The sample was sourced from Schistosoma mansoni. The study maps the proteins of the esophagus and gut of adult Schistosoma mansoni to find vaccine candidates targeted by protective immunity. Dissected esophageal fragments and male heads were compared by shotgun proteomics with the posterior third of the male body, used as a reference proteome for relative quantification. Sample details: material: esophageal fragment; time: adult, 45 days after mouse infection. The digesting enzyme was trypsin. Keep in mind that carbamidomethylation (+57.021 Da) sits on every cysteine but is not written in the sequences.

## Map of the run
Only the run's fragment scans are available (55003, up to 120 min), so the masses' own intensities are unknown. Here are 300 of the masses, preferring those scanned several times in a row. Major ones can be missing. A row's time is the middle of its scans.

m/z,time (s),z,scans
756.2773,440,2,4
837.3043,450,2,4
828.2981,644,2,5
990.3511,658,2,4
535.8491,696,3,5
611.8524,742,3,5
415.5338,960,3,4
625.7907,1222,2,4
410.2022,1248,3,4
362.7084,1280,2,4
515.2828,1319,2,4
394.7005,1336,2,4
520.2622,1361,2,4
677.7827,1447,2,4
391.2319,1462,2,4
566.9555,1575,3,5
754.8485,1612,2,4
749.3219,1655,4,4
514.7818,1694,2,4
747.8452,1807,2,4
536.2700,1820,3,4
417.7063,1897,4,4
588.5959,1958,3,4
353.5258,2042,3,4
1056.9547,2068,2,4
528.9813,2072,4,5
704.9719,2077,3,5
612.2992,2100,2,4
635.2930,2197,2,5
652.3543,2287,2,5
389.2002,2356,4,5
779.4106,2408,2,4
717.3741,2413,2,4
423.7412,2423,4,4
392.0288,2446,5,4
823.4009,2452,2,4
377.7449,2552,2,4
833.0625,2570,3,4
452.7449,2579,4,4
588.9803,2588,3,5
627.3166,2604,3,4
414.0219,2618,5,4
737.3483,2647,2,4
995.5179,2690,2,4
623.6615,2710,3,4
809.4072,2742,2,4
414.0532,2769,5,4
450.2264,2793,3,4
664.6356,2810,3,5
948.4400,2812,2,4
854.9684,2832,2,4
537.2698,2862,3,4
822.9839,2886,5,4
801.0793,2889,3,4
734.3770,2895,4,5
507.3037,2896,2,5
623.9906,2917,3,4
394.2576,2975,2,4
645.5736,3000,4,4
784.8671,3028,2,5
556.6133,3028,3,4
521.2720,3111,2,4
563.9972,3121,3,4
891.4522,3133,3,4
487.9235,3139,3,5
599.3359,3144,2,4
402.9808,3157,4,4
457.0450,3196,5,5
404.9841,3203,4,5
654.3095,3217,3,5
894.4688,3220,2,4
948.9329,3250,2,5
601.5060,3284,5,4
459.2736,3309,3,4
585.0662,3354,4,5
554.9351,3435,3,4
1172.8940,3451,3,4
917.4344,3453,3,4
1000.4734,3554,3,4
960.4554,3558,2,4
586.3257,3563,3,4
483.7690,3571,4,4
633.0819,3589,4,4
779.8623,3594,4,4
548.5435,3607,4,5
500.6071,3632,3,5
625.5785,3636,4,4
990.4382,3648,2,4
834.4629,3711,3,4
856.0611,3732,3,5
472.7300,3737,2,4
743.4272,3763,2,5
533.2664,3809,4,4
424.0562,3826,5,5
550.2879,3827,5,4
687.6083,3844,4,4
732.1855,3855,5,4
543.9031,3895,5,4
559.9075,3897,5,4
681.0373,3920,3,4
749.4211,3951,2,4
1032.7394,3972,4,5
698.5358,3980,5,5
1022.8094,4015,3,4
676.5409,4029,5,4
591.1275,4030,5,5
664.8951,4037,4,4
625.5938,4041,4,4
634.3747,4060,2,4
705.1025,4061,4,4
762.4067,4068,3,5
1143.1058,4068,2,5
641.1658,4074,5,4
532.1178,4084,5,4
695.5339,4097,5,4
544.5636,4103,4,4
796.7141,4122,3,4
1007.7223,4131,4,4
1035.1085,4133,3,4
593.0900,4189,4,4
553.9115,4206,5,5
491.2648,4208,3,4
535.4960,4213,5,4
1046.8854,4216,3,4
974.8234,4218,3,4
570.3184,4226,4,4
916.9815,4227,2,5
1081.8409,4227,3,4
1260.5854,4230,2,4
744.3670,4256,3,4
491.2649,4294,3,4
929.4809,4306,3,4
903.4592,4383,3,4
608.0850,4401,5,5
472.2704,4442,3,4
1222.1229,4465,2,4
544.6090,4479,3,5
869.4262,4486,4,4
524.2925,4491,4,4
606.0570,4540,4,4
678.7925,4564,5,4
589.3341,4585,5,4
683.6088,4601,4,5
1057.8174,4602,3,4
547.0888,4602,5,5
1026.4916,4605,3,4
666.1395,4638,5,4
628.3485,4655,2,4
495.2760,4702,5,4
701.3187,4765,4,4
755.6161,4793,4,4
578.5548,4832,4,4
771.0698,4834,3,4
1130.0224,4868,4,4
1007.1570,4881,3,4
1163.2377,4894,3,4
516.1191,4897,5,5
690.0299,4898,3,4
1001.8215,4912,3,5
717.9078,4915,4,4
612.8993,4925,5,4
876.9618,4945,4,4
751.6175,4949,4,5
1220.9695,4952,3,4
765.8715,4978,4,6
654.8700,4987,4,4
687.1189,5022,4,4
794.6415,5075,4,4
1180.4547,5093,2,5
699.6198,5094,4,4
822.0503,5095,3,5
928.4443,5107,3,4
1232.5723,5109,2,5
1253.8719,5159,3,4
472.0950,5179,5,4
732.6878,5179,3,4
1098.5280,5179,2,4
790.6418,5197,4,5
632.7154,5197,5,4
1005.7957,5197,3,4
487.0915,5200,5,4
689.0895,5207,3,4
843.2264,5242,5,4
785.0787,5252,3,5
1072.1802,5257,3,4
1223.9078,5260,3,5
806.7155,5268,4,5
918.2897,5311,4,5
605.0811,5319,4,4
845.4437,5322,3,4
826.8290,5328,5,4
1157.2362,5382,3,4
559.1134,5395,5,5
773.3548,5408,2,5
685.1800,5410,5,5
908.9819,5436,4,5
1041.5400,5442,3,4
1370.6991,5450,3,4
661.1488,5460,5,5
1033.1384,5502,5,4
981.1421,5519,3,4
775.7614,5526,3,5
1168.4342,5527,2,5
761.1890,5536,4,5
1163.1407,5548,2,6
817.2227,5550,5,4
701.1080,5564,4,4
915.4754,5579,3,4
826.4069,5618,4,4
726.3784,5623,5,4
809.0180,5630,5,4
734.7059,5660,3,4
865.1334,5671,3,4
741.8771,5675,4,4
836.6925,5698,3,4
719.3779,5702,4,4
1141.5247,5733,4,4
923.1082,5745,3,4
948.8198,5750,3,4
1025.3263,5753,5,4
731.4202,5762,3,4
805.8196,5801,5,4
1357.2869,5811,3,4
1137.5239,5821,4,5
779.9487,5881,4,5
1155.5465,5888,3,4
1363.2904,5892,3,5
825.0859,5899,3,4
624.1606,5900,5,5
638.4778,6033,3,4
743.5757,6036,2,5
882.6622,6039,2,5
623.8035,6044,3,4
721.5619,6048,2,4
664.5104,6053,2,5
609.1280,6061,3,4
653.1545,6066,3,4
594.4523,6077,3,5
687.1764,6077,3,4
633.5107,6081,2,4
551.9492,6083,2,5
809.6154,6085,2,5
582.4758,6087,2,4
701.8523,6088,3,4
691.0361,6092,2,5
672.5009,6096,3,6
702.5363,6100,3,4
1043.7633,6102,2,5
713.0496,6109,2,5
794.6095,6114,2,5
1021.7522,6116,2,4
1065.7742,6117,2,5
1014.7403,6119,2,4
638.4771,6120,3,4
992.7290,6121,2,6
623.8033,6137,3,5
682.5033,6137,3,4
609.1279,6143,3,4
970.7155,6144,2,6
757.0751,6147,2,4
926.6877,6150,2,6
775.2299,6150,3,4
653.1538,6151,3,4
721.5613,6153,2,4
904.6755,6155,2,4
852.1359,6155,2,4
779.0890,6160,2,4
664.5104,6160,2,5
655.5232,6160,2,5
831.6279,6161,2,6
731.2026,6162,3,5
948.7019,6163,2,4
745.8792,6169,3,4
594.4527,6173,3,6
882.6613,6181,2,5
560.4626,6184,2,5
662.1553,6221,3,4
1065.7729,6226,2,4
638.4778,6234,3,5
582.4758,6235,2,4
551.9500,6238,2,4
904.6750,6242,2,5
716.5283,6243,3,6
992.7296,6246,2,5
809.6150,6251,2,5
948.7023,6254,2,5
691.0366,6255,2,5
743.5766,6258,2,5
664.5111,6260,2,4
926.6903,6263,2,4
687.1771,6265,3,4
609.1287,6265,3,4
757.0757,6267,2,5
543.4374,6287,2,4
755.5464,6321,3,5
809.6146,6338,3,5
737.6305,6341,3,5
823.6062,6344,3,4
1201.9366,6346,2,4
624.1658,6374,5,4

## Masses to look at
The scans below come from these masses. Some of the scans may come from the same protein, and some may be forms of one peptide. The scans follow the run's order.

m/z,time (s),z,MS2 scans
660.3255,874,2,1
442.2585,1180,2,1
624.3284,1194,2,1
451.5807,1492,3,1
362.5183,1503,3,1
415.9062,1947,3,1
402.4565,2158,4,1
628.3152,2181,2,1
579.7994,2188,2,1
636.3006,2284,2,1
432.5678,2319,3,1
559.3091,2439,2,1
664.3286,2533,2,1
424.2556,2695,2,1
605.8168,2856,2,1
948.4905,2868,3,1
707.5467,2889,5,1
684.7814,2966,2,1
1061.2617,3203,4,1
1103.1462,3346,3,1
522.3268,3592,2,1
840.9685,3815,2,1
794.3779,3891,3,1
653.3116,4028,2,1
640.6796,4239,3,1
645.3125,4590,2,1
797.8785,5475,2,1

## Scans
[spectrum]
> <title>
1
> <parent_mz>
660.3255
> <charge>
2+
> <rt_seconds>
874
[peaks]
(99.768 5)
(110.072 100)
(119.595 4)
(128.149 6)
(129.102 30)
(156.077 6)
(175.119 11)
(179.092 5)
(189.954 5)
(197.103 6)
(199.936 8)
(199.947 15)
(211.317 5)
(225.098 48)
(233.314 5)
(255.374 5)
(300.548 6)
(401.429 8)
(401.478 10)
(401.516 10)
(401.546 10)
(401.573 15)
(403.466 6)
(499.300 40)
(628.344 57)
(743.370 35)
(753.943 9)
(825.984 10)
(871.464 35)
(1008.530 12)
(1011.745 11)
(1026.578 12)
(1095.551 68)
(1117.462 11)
Labelled peaks: {"175.119": "y(1)", "499.300": "y(4)", "628.344": "y(5)", "743.370": "y(6)", "871.464": "y(7)", "1008.530": "y(8)", "1095.551": "y(9)", "225.098": "b(2)", "197.103": "a(2)", "110.072": "imm H"}
Best match: HSSHKDEPINR 0.99
From: Centrosomal protein of 162 kDa (A0A3Q0KD41)

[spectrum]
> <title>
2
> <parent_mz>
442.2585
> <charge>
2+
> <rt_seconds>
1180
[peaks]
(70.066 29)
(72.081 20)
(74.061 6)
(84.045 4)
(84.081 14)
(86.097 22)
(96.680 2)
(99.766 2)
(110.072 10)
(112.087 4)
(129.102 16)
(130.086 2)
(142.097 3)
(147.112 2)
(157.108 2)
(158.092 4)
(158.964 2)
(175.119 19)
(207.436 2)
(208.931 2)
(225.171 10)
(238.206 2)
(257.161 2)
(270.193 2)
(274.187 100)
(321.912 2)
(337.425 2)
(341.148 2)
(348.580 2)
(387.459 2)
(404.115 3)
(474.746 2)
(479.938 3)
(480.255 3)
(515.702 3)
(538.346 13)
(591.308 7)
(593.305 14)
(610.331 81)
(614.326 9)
Labelled peaks: {"175.119": "y(1)", "274.187": "y(2)", "614.326": "y(5)", "270.193": "b(2)", "610.331": "b(5)", "157.108": "y(1)-H2O", "158.092": "y(1)-NH3", "257.161": "y(2)-NH3", "593.305": "b(5)-NH3", "341.148": "PQD internal", "70.066": "imm P", "72.081": "imm V", "84.045": "imm Q-NH3", "86.097": "imm L/I", "112.087": "imm R-NH3"}
Best match: RIPQDVR 0.80
From: Centrosomal protein of 162 kDa (A0A3Q0KD41), if the peptide is right

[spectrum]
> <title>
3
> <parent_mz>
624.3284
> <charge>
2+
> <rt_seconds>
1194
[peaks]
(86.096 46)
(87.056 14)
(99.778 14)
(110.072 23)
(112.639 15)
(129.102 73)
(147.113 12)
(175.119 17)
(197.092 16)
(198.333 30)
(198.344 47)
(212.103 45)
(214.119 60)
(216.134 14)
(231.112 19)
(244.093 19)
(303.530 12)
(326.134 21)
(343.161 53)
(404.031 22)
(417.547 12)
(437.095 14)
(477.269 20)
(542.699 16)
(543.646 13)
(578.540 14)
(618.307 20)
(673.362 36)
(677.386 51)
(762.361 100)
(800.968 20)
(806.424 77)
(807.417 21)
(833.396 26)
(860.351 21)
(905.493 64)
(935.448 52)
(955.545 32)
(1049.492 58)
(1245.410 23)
Labelled peaks: {"147.113": "y(1)", "477.269": "y(4)", "677.386": "y(6)", "806.424": "y(7)", "905.493": "y(8)", "214.119": "b(2)", "343.161": "b(3)", "129.102": "y(1)-H2O", "197.092": "b(2)-NH3", "326.134": "b(3)-NH3", "87.056": "imm N"}
Best match: VNEVETVSKDK 0.99
From: Centrosomal protein of 162 kDa (A0A3Q0KD41)

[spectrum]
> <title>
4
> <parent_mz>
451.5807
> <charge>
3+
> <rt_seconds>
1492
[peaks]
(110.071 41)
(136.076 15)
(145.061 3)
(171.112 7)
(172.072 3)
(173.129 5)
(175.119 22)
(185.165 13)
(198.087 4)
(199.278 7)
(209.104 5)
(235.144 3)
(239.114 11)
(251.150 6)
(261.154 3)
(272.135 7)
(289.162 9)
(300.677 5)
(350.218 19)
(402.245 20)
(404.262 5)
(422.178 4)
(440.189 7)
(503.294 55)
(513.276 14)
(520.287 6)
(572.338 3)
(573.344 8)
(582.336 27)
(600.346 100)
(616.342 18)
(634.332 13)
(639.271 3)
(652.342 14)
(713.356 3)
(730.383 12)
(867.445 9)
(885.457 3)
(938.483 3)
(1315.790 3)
Labelled peaks: {"175.119": "y(1)", "289.162": "y(2)", "402.245": "y(3)", "503.294": "y(4)", "600.346": "y(5)", "300.677": "y(5)²⁺", "350.218": "b(3)", "652.342": "b(6)", "272.135": "y(2)-NH3", "582.336": "y(5)-H2O", "520.287": "b(5)-H2O", "634.332": "b(6)-H2O", "185.165": "a(2)", "239.114": "HT internal", "251.150": "IH internal", "440.189": "HTSN internal", "110.071": "imm H"}
Best match: VIHTSNTPTLNR 0.99
From: Centrosomal protein of 162 kDa (A0A3Q0KD41)
Apparently also in the isolation window: ASGNYATVVAHNPDTKR, 4+, precursor 450.98. Ions: y(3) 404.262, y(5) 616.342, y(6) 730.383, y(7) 867.445, y(8) 938.483

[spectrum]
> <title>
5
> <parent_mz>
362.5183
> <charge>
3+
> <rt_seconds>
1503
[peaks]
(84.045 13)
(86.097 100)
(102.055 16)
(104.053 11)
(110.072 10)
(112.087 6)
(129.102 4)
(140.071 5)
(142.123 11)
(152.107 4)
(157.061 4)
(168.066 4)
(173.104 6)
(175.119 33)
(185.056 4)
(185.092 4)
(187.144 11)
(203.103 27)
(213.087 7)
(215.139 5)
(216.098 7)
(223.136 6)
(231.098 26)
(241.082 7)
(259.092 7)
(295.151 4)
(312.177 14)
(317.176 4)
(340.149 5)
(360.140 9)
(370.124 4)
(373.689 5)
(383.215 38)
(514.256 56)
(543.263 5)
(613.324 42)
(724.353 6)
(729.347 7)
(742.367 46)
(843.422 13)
Labelled peaks: {"175.119": "y(1)", "312.177": "y(2)", "383.215": "y(3)", "514.256": "y(4)", "613.324": "y(5)", "742.367": "y(6)", "215.139": "b(2)", "295.151": "y(2)-NH3", "724.353": "y(6)-H2O", "187.144": "a(2)", "203.103": "TE-CO internal", "213.087": "TE-H2O internal", "231.098": "TE internal", "241.082": "EE-H2O internal", "259.092": "EE internal", "360.140": "TEE internal", "84.045": "imm E-H2O", "86.097": "imm L/I", "102.055": "imm E", "104.053": "imm M", "110.072": "imm H", "112.087": "imm R-NH3"}
Best match: LTEEVMAHR 0.99
From: Centrosomal protein of 162 kDa (A0A3Q0KD41)

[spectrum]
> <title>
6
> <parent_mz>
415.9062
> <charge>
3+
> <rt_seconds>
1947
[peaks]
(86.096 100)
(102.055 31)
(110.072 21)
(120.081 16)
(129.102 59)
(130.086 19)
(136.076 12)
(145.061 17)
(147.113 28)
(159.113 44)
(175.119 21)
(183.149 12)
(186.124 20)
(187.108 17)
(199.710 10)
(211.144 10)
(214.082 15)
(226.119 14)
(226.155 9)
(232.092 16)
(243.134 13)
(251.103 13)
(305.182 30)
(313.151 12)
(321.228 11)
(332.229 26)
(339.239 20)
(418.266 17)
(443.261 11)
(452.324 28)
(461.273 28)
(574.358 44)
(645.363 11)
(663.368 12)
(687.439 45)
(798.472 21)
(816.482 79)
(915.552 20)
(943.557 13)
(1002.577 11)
Labelled peaks: {"147.113": "y(1)", "332.229": "y(3)", "461.273": "y(4)", "574.358": "y(5)", "687.439": "y(6)", "816.482": "y(7)", "915.552": "y(8)", "1002.577": "y(9)", "187.108": "b(2)", "129.102": "y(1)-H2O", "130.086": "y(1)-NH3", "443.261": "y(4)-H2O", "798.472": "y(7)-H2O", "226.119": "b(3)-H2O", "313.151": "b(4)-H2O", "159.113": "a(2)", "145.061": "SG internal", "186.124": "GK internal", "214.082": "SGS-H2O internal", "232.092": "SGS internal", "243.134": "EL internal", "86.096": "imm L/I", "102.055": "imm E"}
Best match: VSGSVELLEGKK 0.99
From: Centrosomal protein of 162 kDa (A0A3Q0KD41)

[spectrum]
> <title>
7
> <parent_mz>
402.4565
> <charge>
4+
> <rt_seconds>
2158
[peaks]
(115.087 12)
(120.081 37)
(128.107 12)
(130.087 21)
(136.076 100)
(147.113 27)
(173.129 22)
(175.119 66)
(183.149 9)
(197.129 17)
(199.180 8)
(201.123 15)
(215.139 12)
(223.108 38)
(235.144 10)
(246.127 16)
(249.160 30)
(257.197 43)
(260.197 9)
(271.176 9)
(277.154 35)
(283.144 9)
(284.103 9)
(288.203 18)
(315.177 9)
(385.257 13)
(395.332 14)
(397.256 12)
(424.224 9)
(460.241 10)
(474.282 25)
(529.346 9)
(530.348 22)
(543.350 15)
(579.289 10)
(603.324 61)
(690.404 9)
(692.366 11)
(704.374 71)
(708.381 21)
Labelled peaks: {"147.113": "y(1)", "260.197": "y(2)", "397.256": "y(3)", "708.381": "y(6)", "277.154": "b(2)", "424.224": "b(3)", "130.087": "y(1)-NH3", "249.160": "a(2)", "120.081": "imm F", "136.076": "imm Y"}
Best match: IYFPQSYSSHHLK 0.99
From: Centrosomal protein of 162 kDa (A0A3Q0KD41)

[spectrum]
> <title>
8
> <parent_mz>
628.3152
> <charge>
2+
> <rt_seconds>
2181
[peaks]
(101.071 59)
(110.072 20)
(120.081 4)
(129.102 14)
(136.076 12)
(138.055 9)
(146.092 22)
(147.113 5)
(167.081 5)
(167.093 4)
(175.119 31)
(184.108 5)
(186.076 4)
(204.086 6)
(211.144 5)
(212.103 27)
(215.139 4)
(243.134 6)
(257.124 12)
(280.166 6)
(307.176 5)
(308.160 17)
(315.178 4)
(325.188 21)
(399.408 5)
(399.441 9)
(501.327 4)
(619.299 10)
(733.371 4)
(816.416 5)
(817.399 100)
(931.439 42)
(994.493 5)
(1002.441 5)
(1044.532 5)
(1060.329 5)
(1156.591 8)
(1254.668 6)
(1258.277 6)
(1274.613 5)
Labelled peaks: {"175.119": "y(1)", "619.299": "y(6)", "817.399": "y(8)", "931.439": "y(9)", "1044.532": "y(10)", "212.103": "b(2)", "325.188": "b(3)", "307.176": "b(3)-H2O", "308.160": "b(3)-NH3", "184.108": "a(2)", "211.144": "PL internal"}
Best match: NPLNPTNMAAGR 0.90
From: Golgi SNAP receptor complex member 1 (G4VTW5)

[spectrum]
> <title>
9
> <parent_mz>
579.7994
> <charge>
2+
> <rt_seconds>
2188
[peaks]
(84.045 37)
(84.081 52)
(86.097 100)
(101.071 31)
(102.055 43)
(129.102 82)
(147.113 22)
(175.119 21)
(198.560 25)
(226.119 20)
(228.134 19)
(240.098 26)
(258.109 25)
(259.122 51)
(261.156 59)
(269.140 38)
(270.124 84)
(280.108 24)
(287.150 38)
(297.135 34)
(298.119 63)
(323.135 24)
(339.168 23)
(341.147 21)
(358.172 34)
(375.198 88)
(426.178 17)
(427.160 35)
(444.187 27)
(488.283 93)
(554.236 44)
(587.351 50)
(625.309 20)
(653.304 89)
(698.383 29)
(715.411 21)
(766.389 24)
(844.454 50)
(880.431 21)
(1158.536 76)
Labelled peaks: {"147.113": "y(1)", "261.156": "y(2)", "375.198": "y(3)", "488.283": "y(4)", "587.351": "y(5)", "715.411": "y(6)", "844.454": "y(7)", "444.187": "b(3)", "129.102": "y(1)-H2O", "358.172": "y(3)-NH3", "698.383": "y(6)-NH3", "297.135": "b(2)-H2O", "298.119": "b(2)-NH3", "426.178": "b(3)-H2O", "427.160": "b(3)-NH3", "554.236": "b(4)-H2O", "653.304": "b(5)-H2O", "766.389": "b(6)-H2O", "880.431": "b(7)-H2O", "101.071": "a(1)", "287.150": "a(2)", "228.134": "QV internal", "240.098": "EQ-H2O internal", "258.109": "EQ internal", "84.045": "imm E-H2O", "84.081": "imm K-NH3", "86.097": "imm L/I", "102.055": "imm E"}
Best match: QWEQVINNK 0.99
From: Centrosomal protein of 162 kDa (A0A3Q0KD41)

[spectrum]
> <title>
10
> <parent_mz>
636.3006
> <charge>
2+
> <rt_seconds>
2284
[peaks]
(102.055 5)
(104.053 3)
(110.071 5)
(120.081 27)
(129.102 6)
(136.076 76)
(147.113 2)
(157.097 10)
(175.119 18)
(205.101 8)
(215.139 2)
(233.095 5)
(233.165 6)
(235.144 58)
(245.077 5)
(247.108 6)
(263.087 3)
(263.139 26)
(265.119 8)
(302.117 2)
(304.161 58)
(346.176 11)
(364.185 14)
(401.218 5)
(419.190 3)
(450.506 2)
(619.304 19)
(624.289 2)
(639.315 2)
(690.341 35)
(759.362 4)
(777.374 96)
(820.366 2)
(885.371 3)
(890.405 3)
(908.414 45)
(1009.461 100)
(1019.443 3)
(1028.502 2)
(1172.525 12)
Labelled peaks: {"175.119": "y(1)", "304.161": "y(2)", "419.190": "y(3)", "619.304": "y(5)", "690.341": "y(6)", "777.374": "y(7)", "908.414": "y(8)", "1009.461": "y(9)", "1172.525": "y(10)", "263.139": "b(2)", "364.185": "b(3)", "759.362": "y(7)-H2O", "890.405": "y(8)-H2O", "346.176": "b(3)-H2O", "235.144": "a(2)", "205.101": "TM-CO internal", "233.095": "TM internal", "245.077": "DE internal", "247.108": "YT-H2O internal", "265.119": "YT internal", "102.055": "imm E", "104.053": "imm M", "136.076": "imm Y"}
Best match: VYTMSASIDER 0.99
From: Centrosomal protein of 162 kDa (A0A3Q0KD41)

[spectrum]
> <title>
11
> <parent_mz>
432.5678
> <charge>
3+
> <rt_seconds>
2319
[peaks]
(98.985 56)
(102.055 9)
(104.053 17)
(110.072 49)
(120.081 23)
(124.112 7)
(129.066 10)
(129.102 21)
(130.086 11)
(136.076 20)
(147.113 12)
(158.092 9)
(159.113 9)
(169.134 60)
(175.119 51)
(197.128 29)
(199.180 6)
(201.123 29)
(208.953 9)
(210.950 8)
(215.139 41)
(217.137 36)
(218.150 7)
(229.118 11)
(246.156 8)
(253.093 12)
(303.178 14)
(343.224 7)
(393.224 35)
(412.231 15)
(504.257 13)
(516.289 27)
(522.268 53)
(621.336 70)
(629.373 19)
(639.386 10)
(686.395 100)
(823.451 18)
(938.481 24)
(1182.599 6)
Labelled peaks: {"175.119": "y(1)", "303.178": "y(2)", "516.289": "y(4)", "629.373": "y(5)", "686.395": "y(6)", "823.451": "y(7)", "412.231": "y(7)²⁺", "938.481": "y(8)", "1182.599": "y(10)", "158.092": "y(1)-NH3", "217.137": "a(2)", "104.053": "imm M", "110.072": "imm H"}
Best match: LMLDHGINVQR 0.99
From: Succinate--CoA ligase [GDP-forming] subunit beta, mitochondrial (G4VBN6)

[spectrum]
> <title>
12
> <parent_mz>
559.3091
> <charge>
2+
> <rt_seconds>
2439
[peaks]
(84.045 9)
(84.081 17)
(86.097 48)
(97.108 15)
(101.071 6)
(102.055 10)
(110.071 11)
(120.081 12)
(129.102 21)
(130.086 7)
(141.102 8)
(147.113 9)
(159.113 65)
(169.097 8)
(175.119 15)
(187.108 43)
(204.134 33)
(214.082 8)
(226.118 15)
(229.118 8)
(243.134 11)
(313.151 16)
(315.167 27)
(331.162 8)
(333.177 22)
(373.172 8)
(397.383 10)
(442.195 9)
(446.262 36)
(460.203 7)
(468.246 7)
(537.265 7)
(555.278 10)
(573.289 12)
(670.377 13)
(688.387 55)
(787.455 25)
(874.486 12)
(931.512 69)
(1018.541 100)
Compared with scan 6, this peptide measures about 128.09 Da lighter. Recurring here: that scan's b(2) and y(1). Moved by the same mass: scan 6's y(3) to 204.134 (y(2) here), y(4) to 333.177 (y(3) here), y(5) to 446.262 (y(4) here), y(7) to 688.387 (y(6) here), y(8) to 787.455 (y(7) here).
Labelled peaks: {"147.113": "y(1)", "204.134": "y(2)", "333.177": "y(3)", "446.262": "y(4)", "688.387": "y(6)", "787.455": "y(7)", "874.486": "y(8)", "931.512": "y(9)", "1018.541": "y(10)", "187.108": "b(2)", "331.162": "b(4)", "129.102": "y(1)-H2O", "130.086": "y(1)-NH3", "315.167": "y(3)-H2O", "670.377": "y(6)-H2O", "169.097": "b(2)-H2O", "226.118": "b(3)-H2O", "313.151": "b(4)-H2O", "159.113": "a(2)", "229.118": "VE internal", "243.134": "EL internal", "373.172": "GSVE internal", "84.045": "imm E-H2O", "84.081": "imm K-NH3", "86.097": "imm L/I", "102.055": "imm E"}
Best match: VSGSVELLEGK 0.99
From: Centrosomal protein of 162 kDa (A0A3Q0KD41)

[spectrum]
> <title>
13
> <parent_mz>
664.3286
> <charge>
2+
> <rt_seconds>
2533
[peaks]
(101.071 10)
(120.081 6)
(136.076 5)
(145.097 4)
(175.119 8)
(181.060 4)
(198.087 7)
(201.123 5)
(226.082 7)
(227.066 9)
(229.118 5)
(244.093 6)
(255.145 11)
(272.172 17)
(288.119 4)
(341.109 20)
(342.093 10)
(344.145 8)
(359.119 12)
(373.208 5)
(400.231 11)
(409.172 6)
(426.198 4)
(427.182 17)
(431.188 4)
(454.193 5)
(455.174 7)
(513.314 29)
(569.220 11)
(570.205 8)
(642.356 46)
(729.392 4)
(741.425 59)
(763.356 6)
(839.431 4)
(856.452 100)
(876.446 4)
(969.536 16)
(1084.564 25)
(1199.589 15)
Labelled peaks: {"175.119": "y(1)", "272.172": "y(2)", "400.231": "y(3)", "513.314": "y(4)", "642.356": "y(5)", "741.425": "y(6)", "856.452": "y(7)", "969.536": "y(8)", "1084.564": "y(9)", "1199.589": "y(10)", "244.093": "b(2)", "359.119": "b(3)", "255.145": "y(2)-NH3", "839.431": "y(7)-NH3", "226.082": "b(2)-H2O", "227.066": "b(2)-NH3", "341.109": "b(3)-H2O", "342.093": "b(3)-NH3", "454.193": "b(4)-H2O", "455.174": "b(4)-NH3", "569.220": "b(5)-H2O", "570.205": "b(5)-NH3", "101.071": "a(1)", "201.123": "DI-CO internal", "229.118": "DI internal", "344.145": "DDI internal"}
Best match: QDDIDVEIQPR 0.99
From: Centrosomal protein of 162 kDa (A0A3Q0KD41)

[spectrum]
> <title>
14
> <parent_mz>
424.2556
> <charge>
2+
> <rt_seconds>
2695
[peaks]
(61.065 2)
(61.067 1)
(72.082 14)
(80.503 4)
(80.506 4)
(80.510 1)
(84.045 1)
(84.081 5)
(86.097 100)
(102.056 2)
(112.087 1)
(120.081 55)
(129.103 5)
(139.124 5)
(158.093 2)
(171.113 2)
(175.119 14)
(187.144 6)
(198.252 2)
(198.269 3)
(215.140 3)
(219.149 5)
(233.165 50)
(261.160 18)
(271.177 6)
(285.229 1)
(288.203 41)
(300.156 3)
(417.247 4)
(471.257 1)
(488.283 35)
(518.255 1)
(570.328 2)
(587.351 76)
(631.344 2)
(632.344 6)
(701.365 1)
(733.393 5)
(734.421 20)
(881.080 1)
Labelled peaks: {"175.119": "y(1)", "288.203": "y(2)", "417.247": "y(3)", "488.283": "y(4)", "587.351": "y(5)", "734.421": "y(6)", "261.160": "b(2)", "158.093": "y(1)-NH3", "271.177": "y(2)-NH3", "471.257": "y(4)-NH3", "570.328": "y(5)-NH3", "233.165": "a(2)", "171.113": "VA internal", "300.156": "VAE internal", "72.082": "imm V", "84.045": "imm E-H2O", "86.097": "imm L/I", "102.056": "imm E", "112.087": "imm R-NH3", "120.081": "imm F"}
Best match: LFVAEIR 0.99
From: Centrosomal protein of 162 kDa (A0A3Q0KD41)

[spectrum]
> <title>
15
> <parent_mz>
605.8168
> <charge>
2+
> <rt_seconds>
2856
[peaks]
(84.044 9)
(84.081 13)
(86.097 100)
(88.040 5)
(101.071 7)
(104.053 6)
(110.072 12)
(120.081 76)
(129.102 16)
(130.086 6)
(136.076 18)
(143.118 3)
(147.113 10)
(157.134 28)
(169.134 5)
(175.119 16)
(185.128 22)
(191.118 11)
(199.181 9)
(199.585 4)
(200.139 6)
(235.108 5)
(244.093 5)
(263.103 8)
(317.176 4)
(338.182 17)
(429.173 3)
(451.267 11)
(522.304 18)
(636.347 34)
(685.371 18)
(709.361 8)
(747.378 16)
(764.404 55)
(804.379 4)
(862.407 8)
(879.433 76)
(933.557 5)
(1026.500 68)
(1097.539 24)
Labelled peaks: {"175.119": "y(1)", "338.182": "y(2)", "451.267": "y(3)", "522.304": "y(4)", "636.347": "y(5)", "764.404": "y(6)", "879.433": "y(7)", "1026.500": "y(8)", "1097.539": "y(9)", "185.128": "b(2)", "747.378": "y(6)-NH3", "862.407": "y(7)-NH3", "157.134": "a(2)", "235.108": "FD-CO internal", "244.093": "DQ internal", "263.103": "FD internal", "429.173": "DQNA internal", "84.044": "imm Q-NH3", "86.097": "imm L/I", "88.040": "imm D", "101.071": "imm Q", "120.081": "imm F", "136.076": "imm Y"}
Best match: LAFDQNAIYR 0.99
From: Succinate--CoA ligase [GDP-forming] subunit beta, mitochondrial (G4VBN6)

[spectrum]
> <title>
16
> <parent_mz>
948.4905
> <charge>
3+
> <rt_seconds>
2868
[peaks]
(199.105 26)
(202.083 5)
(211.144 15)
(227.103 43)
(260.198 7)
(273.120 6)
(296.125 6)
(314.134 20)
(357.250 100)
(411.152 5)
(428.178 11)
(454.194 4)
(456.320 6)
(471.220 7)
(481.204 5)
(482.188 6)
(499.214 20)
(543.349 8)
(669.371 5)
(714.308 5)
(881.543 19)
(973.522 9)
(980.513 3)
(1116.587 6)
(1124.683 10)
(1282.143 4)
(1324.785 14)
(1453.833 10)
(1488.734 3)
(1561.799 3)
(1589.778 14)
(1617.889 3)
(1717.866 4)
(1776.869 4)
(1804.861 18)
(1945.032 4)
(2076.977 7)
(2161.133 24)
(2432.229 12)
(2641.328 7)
Labelled peaks: {"260.198": "y(2)", "357.250": "y(3)", "456.320": "y(4)", "543.349": "y(5)", "881.543": "y(8)", "1124.683": "y(10)", "1324.785": "y(12)", "1453.833": "y(13)", "973.522": "y(17)²⁺", "2161.133": "y(19)", "1116.587": "y(20)²⁺", "2641.328": "y(24)-H2O", "202.083": "SN internal", "211.144": "PI internal", "227.103": "PE internal", "273.120": "SNA internal", "296.125": "PES-H2O internal", "314.134": "PES internal", "428.178": "PESN internal", "499.214": "PESNA internal"}
Best match: IAPESNASQTNNYESISRPQISVPIK 0.90
From: Centrosomal protein of 162 kDa (A0A3Q0KD41)

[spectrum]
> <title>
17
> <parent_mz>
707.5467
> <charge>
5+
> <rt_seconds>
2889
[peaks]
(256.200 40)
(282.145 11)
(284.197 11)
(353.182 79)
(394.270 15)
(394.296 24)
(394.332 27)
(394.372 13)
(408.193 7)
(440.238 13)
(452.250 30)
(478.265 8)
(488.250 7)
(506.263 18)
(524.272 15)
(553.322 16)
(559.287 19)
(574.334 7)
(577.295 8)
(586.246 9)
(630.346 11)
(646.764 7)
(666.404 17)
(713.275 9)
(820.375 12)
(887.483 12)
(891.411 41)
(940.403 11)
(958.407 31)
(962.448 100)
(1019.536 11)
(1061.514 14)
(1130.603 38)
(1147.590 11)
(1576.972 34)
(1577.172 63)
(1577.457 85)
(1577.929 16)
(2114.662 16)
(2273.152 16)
Labelled peaks: {"440.238": "y(3)", "553.322": "y(4)", "666.404": "y(5)", "1019.536": "y(8)", "1147.590": "y(9)", "958.407": "b(9)", "713.275": "b(7)-NH3", "940.403": "b(9)-H2O"}
Best match: GSLDDQNIDLSPTTIGNEEIHHQSEHLIQHR 0.60
From: Centrosomal protein of 162 kDa (A0A3Q0KD41), if the peptide is right

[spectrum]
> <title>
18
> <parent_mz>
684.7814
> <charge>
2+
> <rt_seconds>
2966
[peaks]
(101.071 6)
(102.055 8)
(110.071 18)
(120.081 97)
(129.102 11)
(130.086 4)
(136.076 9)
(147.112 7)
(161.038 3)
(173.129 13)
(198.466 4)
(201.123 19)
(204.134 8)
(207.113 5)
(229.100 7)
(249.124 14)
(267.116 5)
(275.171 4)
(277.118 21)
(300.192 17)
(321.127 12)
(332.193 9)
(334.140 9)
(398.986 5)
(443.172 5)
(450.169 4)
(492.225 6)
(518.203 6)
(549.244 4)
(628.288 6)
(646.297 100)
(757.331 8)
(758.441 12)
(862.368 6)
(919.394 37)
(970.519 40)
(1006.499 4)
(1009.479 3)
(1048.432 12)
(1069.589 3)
Labelled peaks: {"147.112": "y(1)", "204.134": "y(2)", "275.171": "y(3)", "332.193": "y(4)", "492.225": "y(5)", "549.244": "y(6)", "646.297": "y(7)", "862.368": "y(9)", "919.394": "y(10)", "1048.432": "y(11)", "321.127": "b(2)", "450.169": "b(3)", "129.102": "y(1)-H2O", "130.086": "y(1)-NH3", "757.331": "y(8)-H2O", "249.124": "FE-CO internal", "277.118": "FE internal", "334.140": "FEG internal", "443.172": "PGCGA internal", "102.055": "imm E", "120.081": "imm F"}
Best match: [Acetyl]-MFEGSEPGCGAGK 0.99
From: ATPase inhibitor-like protein trans-spliced (Q26549)

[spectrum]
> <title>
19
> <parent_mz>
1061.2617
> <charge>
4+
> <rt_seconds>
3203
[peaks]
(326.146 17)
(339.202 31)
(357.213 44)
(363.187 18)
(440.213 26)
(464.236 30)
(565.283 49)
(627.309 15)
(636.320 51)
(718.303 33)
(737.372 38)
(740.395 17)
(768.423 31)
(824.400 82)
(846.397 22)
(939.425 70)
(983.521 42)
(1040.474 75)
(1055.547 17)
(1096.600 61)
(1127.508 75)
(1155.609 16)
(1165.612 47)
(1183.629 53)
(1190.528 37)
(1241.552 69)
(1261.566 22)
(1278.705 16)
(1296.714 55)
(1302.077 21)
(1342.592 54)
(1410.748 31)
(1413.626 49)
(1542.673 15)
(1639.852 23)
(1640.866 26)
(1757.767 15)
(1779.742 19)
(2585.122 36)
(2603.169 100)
Labelled peaks: {"363.187": "y(3)", "464.236": "y(4)", "565.283": "y(5)", "636.320": "y(6)", "737.372": "y(7)", "824.400": "y(8)", "939.425": "y(9)", "1040.474": "y(10)", "1127.508": "y(11)", "1241.552": "y(12)", "1342.592": "y(13)", "1413.626": "y(14)", "1542.673": "y(15)", "1757.767": "y(17)", "2603.169": "y(24)", "1302.077": "y(24)²⁺", "357.213": "b(3)", "768.423": "b(7)", "983.521": "b(9)", "1096.600": "b(10)", "1183.629": "b(11)", "1296.714": "b(12)", "1410.748": "b(13)", "1639.852": "b(15)", "2585.122": "y(24)-H2O", "339.202": "b(3)-H2O", "1165.612": "b(11)-H2O", "1278.705": "b(12)-H2O", "440.213": "PLND internal", "627.309": "PNSLSQ internal", "718.303": "PLNDYD internal", "1640.866": "b(15) iso1"}
Best match: DKLPNSLSQISINTQPLNDYDKSQEATNSTDSTATTDTK 0.99
From: Centrosomal protein of 162 kDa (A0A3Q0KD41)

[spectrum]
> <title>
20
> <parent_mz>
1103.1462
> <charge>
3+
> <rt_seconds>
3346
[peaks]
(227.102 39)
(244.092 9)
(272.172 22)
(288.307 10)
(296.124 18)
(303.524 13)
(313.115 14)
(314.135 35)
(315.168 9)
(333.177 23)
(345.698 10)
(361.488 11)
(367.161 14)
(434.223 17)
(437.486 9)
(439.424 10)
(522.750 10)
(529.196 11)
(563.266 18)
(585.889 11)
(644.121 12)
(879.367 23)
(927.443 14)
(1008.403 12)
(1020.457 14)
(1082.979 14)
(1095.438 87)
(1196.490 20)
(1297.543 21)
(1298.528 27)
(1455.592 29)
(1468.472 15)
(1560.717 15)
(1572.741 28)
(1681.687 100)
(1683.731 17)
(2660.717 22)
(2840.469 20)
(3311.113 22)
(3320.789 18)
Labelled peaks: {"333.177": "y(3)", "434.223": "y(4)", "563.266": "y(5)", "879.367": "y(8)", "1008.403": "y(9)", "1095.438": "y(10)", "1196.490": "y(11)", "1297.543": "y(12)", "1455.592": "y(14)", "1681.687": "y(16)", "1020.457": "b(11)", "315.168": "y(3)-H2O", "227.102": "PE internal", "244.092": "NE internal", "296.124": "PES-H2O internal", "314.135": "PES internal"}
Best match: SAAGCANAFGLNESIYPESATTSENSDETGEK 0.90
From: Protein phosphatase methylesterase 1 (S33 family) (A0A3Q0KVD4)

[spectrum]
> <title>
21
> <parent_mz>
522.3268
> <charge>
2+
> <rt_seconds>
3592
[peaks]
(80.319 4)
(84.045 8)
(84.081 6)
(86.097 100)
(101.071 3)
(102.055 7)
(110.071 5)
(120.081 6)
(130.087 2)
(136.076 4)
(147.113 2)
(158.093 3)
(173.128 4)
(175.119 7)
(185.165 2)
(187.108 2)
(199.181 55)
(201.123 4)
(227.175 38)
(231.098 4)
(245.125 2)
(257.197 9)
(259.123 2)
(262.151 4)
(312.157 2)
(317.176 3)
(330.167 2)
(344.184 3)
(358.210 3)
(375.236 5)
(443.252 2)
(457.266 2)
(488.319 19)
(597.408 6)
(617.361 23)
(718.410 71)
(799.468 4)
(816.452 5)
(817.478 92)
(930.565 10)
Labelled peaks: {"175.119": "y(1)", "262.151": "y(2)", "375.236": "y(3)", "488.319": "y(4)", "617.361": "y(5)", "718.410": "y(6)", "817.478": "y(7)", "930.565": "y(8)", "227.175": "b(2)", "158.093": "y(1)-NH3", "245.125": "y(2)-NH3", "358.210": "y(3)-NH3", "799.468": "y(7)-H2O", "457.266": "y(8)-NH3²⁺", "199.181": "a(2)", "173.128": "VT-CO internal", "201.123": "VT internal", "231.098": "TE internal", "312.157": "VTE-H2O internal", "330.167": "VTE internal", "344.184": "TEI internal", "443.252": "LVTE internal", "84.045": "imm E-H2O", "86.097": "imm L/I", "102.055": "imm E"}
Best match: LLVTEILSR 0.99
From: Ctg4a-related (A0A3Q0KGK5)

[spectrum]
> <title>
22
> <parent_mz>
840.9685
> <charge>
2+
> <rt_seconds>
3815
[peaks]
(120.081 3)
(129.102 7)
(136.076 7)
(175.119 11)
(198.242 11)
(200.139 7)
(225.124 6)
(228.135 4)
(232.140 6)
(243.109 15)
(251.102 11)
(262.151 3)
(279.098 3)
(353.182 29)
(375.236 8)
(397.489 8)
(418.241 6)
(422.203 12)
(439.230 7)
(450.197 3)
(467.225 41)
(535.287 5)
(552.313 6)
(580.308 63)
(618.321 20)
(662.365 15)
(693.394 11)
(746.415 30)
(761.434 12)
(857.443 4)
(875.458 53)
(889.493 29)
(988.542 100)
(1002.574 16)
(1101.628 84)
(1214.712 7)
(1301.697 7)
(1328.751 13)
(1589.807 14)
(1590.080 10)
Labelled peaks: {"175.119": "y(1)", "262.151": "y(2)", "375.236": "y(3)", "618.321": "y(5)", "746.415": "y(6)", "875.458": "y(7)", "988.542": "y(8)", "1101.628": "y(9)", "1214.712": "y(10)", "1328.751": "y(11)", "225.124": "b(2)", "353.182": "b(3)", "467.225": "b(4)", "580.308": "b(5)", "693.394": "b(6)", "857.443": "y(7)-H2O", "450.197": "b(4)-NH3", "439.230": "a(4)", "552.313": "a(5)", "200.139": "NL-CO internal", "228.135": "NL internal", "243.109": "QN internal"}
Best match: [Gln->pyro-Glu]-QLQNLLLEKNELSR 0.99
From: Centrosomal protein of 162 kDa (A0A3Q0KD41)
Apparently also in the isolation window: DYTGNQIQVMLSVGR, 2+, precursor 840.92. Ions: y(2) 232.140, b(2) 279.098, y(4) 418.241, y(6) 662.365, y(7) 761.434, y(8) 889.493, y(9) 1002.574, y(12) 1301.697

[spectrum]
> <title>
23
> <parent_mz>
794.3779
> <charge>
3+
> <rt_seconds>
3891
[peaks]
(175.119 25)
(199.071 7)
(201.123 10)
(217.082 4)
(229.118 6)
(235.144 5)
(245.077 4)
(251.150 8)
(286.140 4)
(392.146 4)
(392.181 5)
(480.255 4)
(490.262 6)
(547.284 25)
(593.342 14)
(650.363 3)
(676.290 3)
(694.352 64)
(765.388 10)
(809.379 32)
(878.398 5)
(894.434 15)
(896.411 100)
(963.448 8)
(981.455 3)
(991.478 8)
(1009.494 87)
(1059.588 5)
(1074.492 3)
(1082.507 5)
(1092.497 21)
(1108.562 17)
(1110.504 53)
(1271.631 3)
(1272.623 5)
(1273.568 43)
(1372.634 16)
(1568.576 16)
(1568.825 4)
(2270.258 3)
Labelled peaks: {"175.119": "y(1)", "490.262": "y(4)", "547.284": "y(5)", "694.352": "y(6)", "809.379": "y(7)", "896.411": "y(8)", "1009.494": "y(9)", "1108.562": "y(10)", "1271.631": "y(11)", "251.150": "b(2)", "480.255": "b(4)", "593.342": "b(5)", "650.363": "b(6)", "765.388": "b(7)", "894.434": "b(8)", "981.455": "b(9)", "1110.504": "b(10)", "1273.568": "b(11)", "1372.634": "b(12)", "878.398": "y(8)-H2O", "991.478": "y(9)-H2O", "963.448": "b(9)-H2O", "1092.497": "b(10)-H2O", "1082.507": "a(10)", "199.071": "ES-H2O internal", "201.123": "LS internal", "217.082": "ES internal", "229.118": "LD internal", "245.077": "DE internal", "286.140": "LGD internal", "392.181": "EYV internal"}
Best match: LHTQLGDESEYVLSDFGSLDR 0.99
From: Centrosomal protein of 162 kDa (A0A3Q0KD41)

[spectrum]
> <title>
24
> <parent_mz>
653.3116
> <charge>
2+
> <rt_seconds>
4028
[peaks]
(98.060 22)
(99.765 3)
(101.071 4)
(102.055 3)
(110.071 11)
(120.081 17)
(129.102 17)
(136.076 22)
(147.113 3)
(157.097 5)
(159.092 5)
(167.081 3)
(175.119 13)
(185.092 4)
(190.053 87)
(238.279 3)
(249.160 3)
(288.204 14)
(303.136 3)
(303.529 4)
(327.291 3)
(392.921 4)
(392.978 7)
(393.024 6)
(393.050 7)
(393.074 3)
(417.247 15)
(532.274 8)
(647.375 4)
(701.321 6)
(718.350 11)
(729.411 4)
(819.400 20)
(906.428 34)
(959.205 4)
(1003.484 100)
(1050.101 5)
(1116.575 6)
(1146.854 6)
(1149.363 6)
Labelled peaks: {"175.119": "y(1)", "288.204": "y(2)", "417.247": "y(3)", "532.274": "y(4)", "718.350": "y(5)", "819.400": "y(6)", "906.428": "y(7)", "1003.484": "y(8)", "1116.575": "y(9)", "190.053": "b(1)", "303.136": "b(2)", "701.321": "y(5)-NH3", "157.097": "PS-CO internal", "167.081": "PS-H2O internal", "185.092": "PS internal", "102.055": "imm E", "159.092": "imm W"}
Best match: [Acetyl]-M[Oxidation]IPSTWDELR 0.99
From: Golgi SNAP receptor complex member 1 (G4VTW5)

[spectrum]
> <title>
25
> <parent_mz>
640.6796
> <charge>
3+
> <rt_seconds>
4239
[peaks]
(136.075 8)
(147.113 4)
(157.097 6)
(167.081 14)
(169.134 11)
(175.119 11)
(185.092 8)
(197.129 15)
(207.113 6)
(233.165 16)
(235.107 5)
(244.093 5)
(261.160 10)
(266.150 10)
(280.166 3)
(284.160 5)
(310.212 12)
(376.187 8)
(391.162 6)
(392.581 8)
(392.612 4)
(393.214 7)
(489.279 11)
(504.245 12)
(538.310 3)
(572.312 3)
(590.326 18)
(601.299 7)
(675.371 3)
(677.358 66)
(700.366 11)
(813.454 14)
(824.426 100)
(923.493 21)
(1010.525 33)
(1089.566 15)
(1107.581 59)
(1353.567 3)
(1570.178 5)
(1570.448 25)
Labelled peaks: {"175.119": "y(1)", "489.279": "y(4)", "590.326": "y(5)", "677.358": "y(6)", "824.426": "y(7)", "923.493": "y(8)", "1010.525": "y(9)", "1107.581": "y(10)", "261.160": "b(2)", "376.187": "b(3)", "504.245": "b(4)", "601.299": "b(5)", "700.366": "b(6)", "813.454": "b(7)", "572.312": "y(5)-H2O", "1089.566": "y(10)-H2O", "233.165": "a(2)", "157.097": "PS-CO internal", "167.081": "PS-H2O internal", "169.134": "PV-CO internal", "185.092": "PS internal", "197.129": "PV internal", "207.113": "FS-CO internal", "235.107": "FS internal", "244.093": "DQ internal", "266.150": "PSV-H2O internal", "284.160": "PSV internal", "310.212": "PVL internal", "391.162": "FDQ internal"}
Best match: IFDQPVLPSVFSTNSLR 0.99
From: Centrosomal protein of 162 kDa (A0A3Q0KD41)

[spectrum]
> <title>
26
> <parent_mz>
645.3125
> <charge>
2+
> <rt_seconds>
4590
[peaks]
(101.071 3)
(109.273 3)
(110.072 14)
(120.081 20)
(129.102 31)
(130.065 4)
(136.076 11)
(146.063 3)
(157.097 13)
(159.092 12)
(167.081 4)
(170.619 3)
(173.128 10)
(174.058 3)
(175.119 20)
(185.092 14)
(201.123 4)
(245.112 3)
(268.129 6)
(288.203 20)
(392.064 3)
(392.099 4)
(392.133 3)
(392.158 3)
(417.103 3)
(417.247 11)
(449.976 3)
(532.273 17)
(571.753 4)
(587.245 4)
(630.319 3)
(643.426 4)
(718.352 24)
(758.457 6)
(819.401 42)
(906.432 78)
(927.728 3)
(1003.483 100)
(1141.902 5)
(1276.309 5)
Compared with scan 24, this peptide measures about 16.00 Da lighter. The peaks in common include that scan's y(1), y(2), y(3), y(4), y(5), y(6), y(7) and y(8). Shifted by that mass: that scan's b(1) to 174.058.
Labelled peaks: {"175.119": "y(1)", "288.203": "y(2)", "417.247": "y(3)", "532.273": "y(4)", "718.352": "y(5)", "819.401": "y(6)", "906.432": "y(7)", "1003.483": "y(8)", "174.058": "b(1)", "146.063": "a(1)", "157.097": "PS-CO internal", "167.081": "PS-H2O internal", "185.092": "PS internal", "587.245": "PSTWD internal", "159.092": "imm W"}
Best match: [Acetyl]-MIPSTWDELR 0.99
From: Golgi SNAP receptor complex member 1 (G4VTW5)

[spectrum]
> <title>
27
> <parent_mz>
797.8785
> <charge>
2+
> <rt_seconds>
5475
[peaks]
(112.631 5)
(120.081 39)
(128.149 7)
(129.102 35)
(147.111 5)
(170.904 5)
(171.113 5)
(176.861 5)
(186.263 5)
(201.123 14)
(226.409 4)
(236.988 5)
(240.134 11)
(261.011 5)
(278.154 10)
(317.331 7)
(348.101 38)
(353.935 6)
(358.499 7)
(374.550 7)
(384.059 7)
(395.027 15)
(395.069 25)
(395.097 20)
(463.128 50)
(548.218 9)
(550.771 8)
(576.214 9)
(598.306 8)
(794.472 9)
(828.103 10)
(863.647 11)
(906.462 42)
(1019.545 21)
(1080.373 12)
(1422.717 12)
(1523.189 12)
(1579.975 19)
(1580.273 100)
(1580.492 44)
Labelled peaks: nothing assigned
Best match: none found

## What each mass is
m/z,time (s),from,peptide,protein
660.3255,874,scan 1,HSSHKDEPINR,Centrosomal protein of 162 kDa (A0A3Q0KD41)
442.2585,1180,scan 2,RIPQDVR (uncertain),"Centrosomal protein of 162 kDa (A0A3Q0KD41), if the peptide is right"
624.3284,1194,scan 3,VNEVETVSKDK,Centrosomal protein of 162 kDa (A0A3Q0KD41)
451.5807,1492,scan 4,VIHTSNTPTLNR,Centrosomal protein of 162 kDa (A0A3Q0KD41)
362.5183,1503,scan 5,LTEEVMAHR,Centrosomal protein of 162 kDa (A0A3Q0KD41)
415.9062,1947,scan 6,VSGSVELLEGKK,Centrosomal protein of 162 kDa (A0A3Q0KD41)
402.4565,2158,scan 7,IYFPQSYSSHHLK,Centrosomal protein of 162 kDa (A0A3Q0KD41)
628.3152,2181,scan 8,NPLNPTNMAAGR,Golgi SNAP receptor complex member 1 (G4VTW5)
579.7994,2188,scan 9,QWEQVINNK,Centrosomal protein of 162 kDa (A0A3Q0KD41)
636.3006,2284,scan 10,VYTMSASIDER,Centrosomal protein of 162 kDa (A0A3Q0KD41)
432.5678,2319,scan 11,LMLDHGINVQR,"Succinate--CoA ligase [GDP-forming] subunit beta, mitochondrial (G4VBN6)"
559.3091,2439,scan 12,VSGSVELLEGK,Centrosomal protein of 162 kDa (A0A3Q0KD41)
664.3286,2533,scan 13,QDDIDVEIQPR,Centrosomal protein of 162 kDa (A0A3Q0KD41)
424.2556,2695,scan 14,LFVAEIR,Centrosomal protein of 162 kDa (A0A3Q0KD41)
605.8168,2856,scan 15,LAFDQNAIYR,"Succinate--CoA ligase [GDP-forming] subunit beta, mitochondrial (G4VBN6)"
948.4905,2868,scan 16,IAPESNASQTNNYESISRPQISVPIK,Centrosomal protein of 162 kDa (A0A3Q0KD41)
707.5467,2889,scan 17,GSLDDQNIDLSPTTIGNEEIHHQSEHLIQHR (uncertain),"Centrosomal protein of 162 kDa (A0A3Q0KD41), if the peptide is right"
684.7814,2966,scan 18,[Acetyl]-MFEGSEPGCGAGK,ATPase inhibitor-like protein trans-spliced (Q26549)
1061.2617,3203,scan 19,DKLPNSLSQISINTQPLNDYDKSQEATNSTDSTATTDTK,Centrosomal protein of 162 kDa (A0A3Q0KD41)
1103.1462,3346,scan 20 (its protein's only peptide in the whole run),SAAGCANAFGLNESIYPESATTSENSDETGEK,Protein phosphatase methylesterase 1 (S33 family) (A0A3Q0KVD4) (rests on one peptide)
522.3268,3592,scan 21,LLVTEILSR,Ctg4a-related (A0A3Q0KGK5)
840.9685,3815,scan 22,[Gln->pyro-Glu]-QLQNLLLEKNELSR,Centrosomal protein of 162 kDa (A0A3Q0KD41)
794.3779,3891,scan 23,LHTQLGDESEYVLSDFGSLDR,Centrosomal protein of 162 kDa (A0A3Q0KD41)
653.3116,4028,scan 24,[Acetyl]-M[Oxidation]IPSTWDELR,Golgi SNAP receptor complex member 1 (G4VTW5)
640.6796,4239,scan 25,IFDQPVLPSVFSTNSLR,Centrosomal protein of 162 kDa (A0A3Q0KD41)
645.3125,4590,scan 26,[Acetyl]-MIPSTWDELR,Golgi SNAP receptor complex member 1 (G4VTW5)
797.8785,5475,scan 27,not assigned,-

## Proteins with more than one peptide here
- Scans 1, 3, 4, 5, 6, 7, 9, 10, 12, 13, 14, 16, 19, 22, 23 and 25: 16 peptides of Centrosomal protein of 162 kDa (A0A3Q0KD41). These scans cover residues 38-85, 188-213, 223-234, 248-256, 261-269, 286-292, 388-401, 425-456, 460-470, 499-510, 592-602, 678-694 and 805-817 of its 847 residues. Scans 2 and 17 may belong here too.
- Scans 8, 24 and 26: 2 peptides of Golgi SNAP receptor complex member 1 (G4VTW5). These scans cover residues 1-10 and 109-120 of its 293 residues.
- Scans 11 and 15: 2 peptides of Succinate--CoA ligase [GDP-forming] subunit beta, mitochondrial (G4VBN6). These scans cover residues 32-42 and 246-255 of its 441 residues.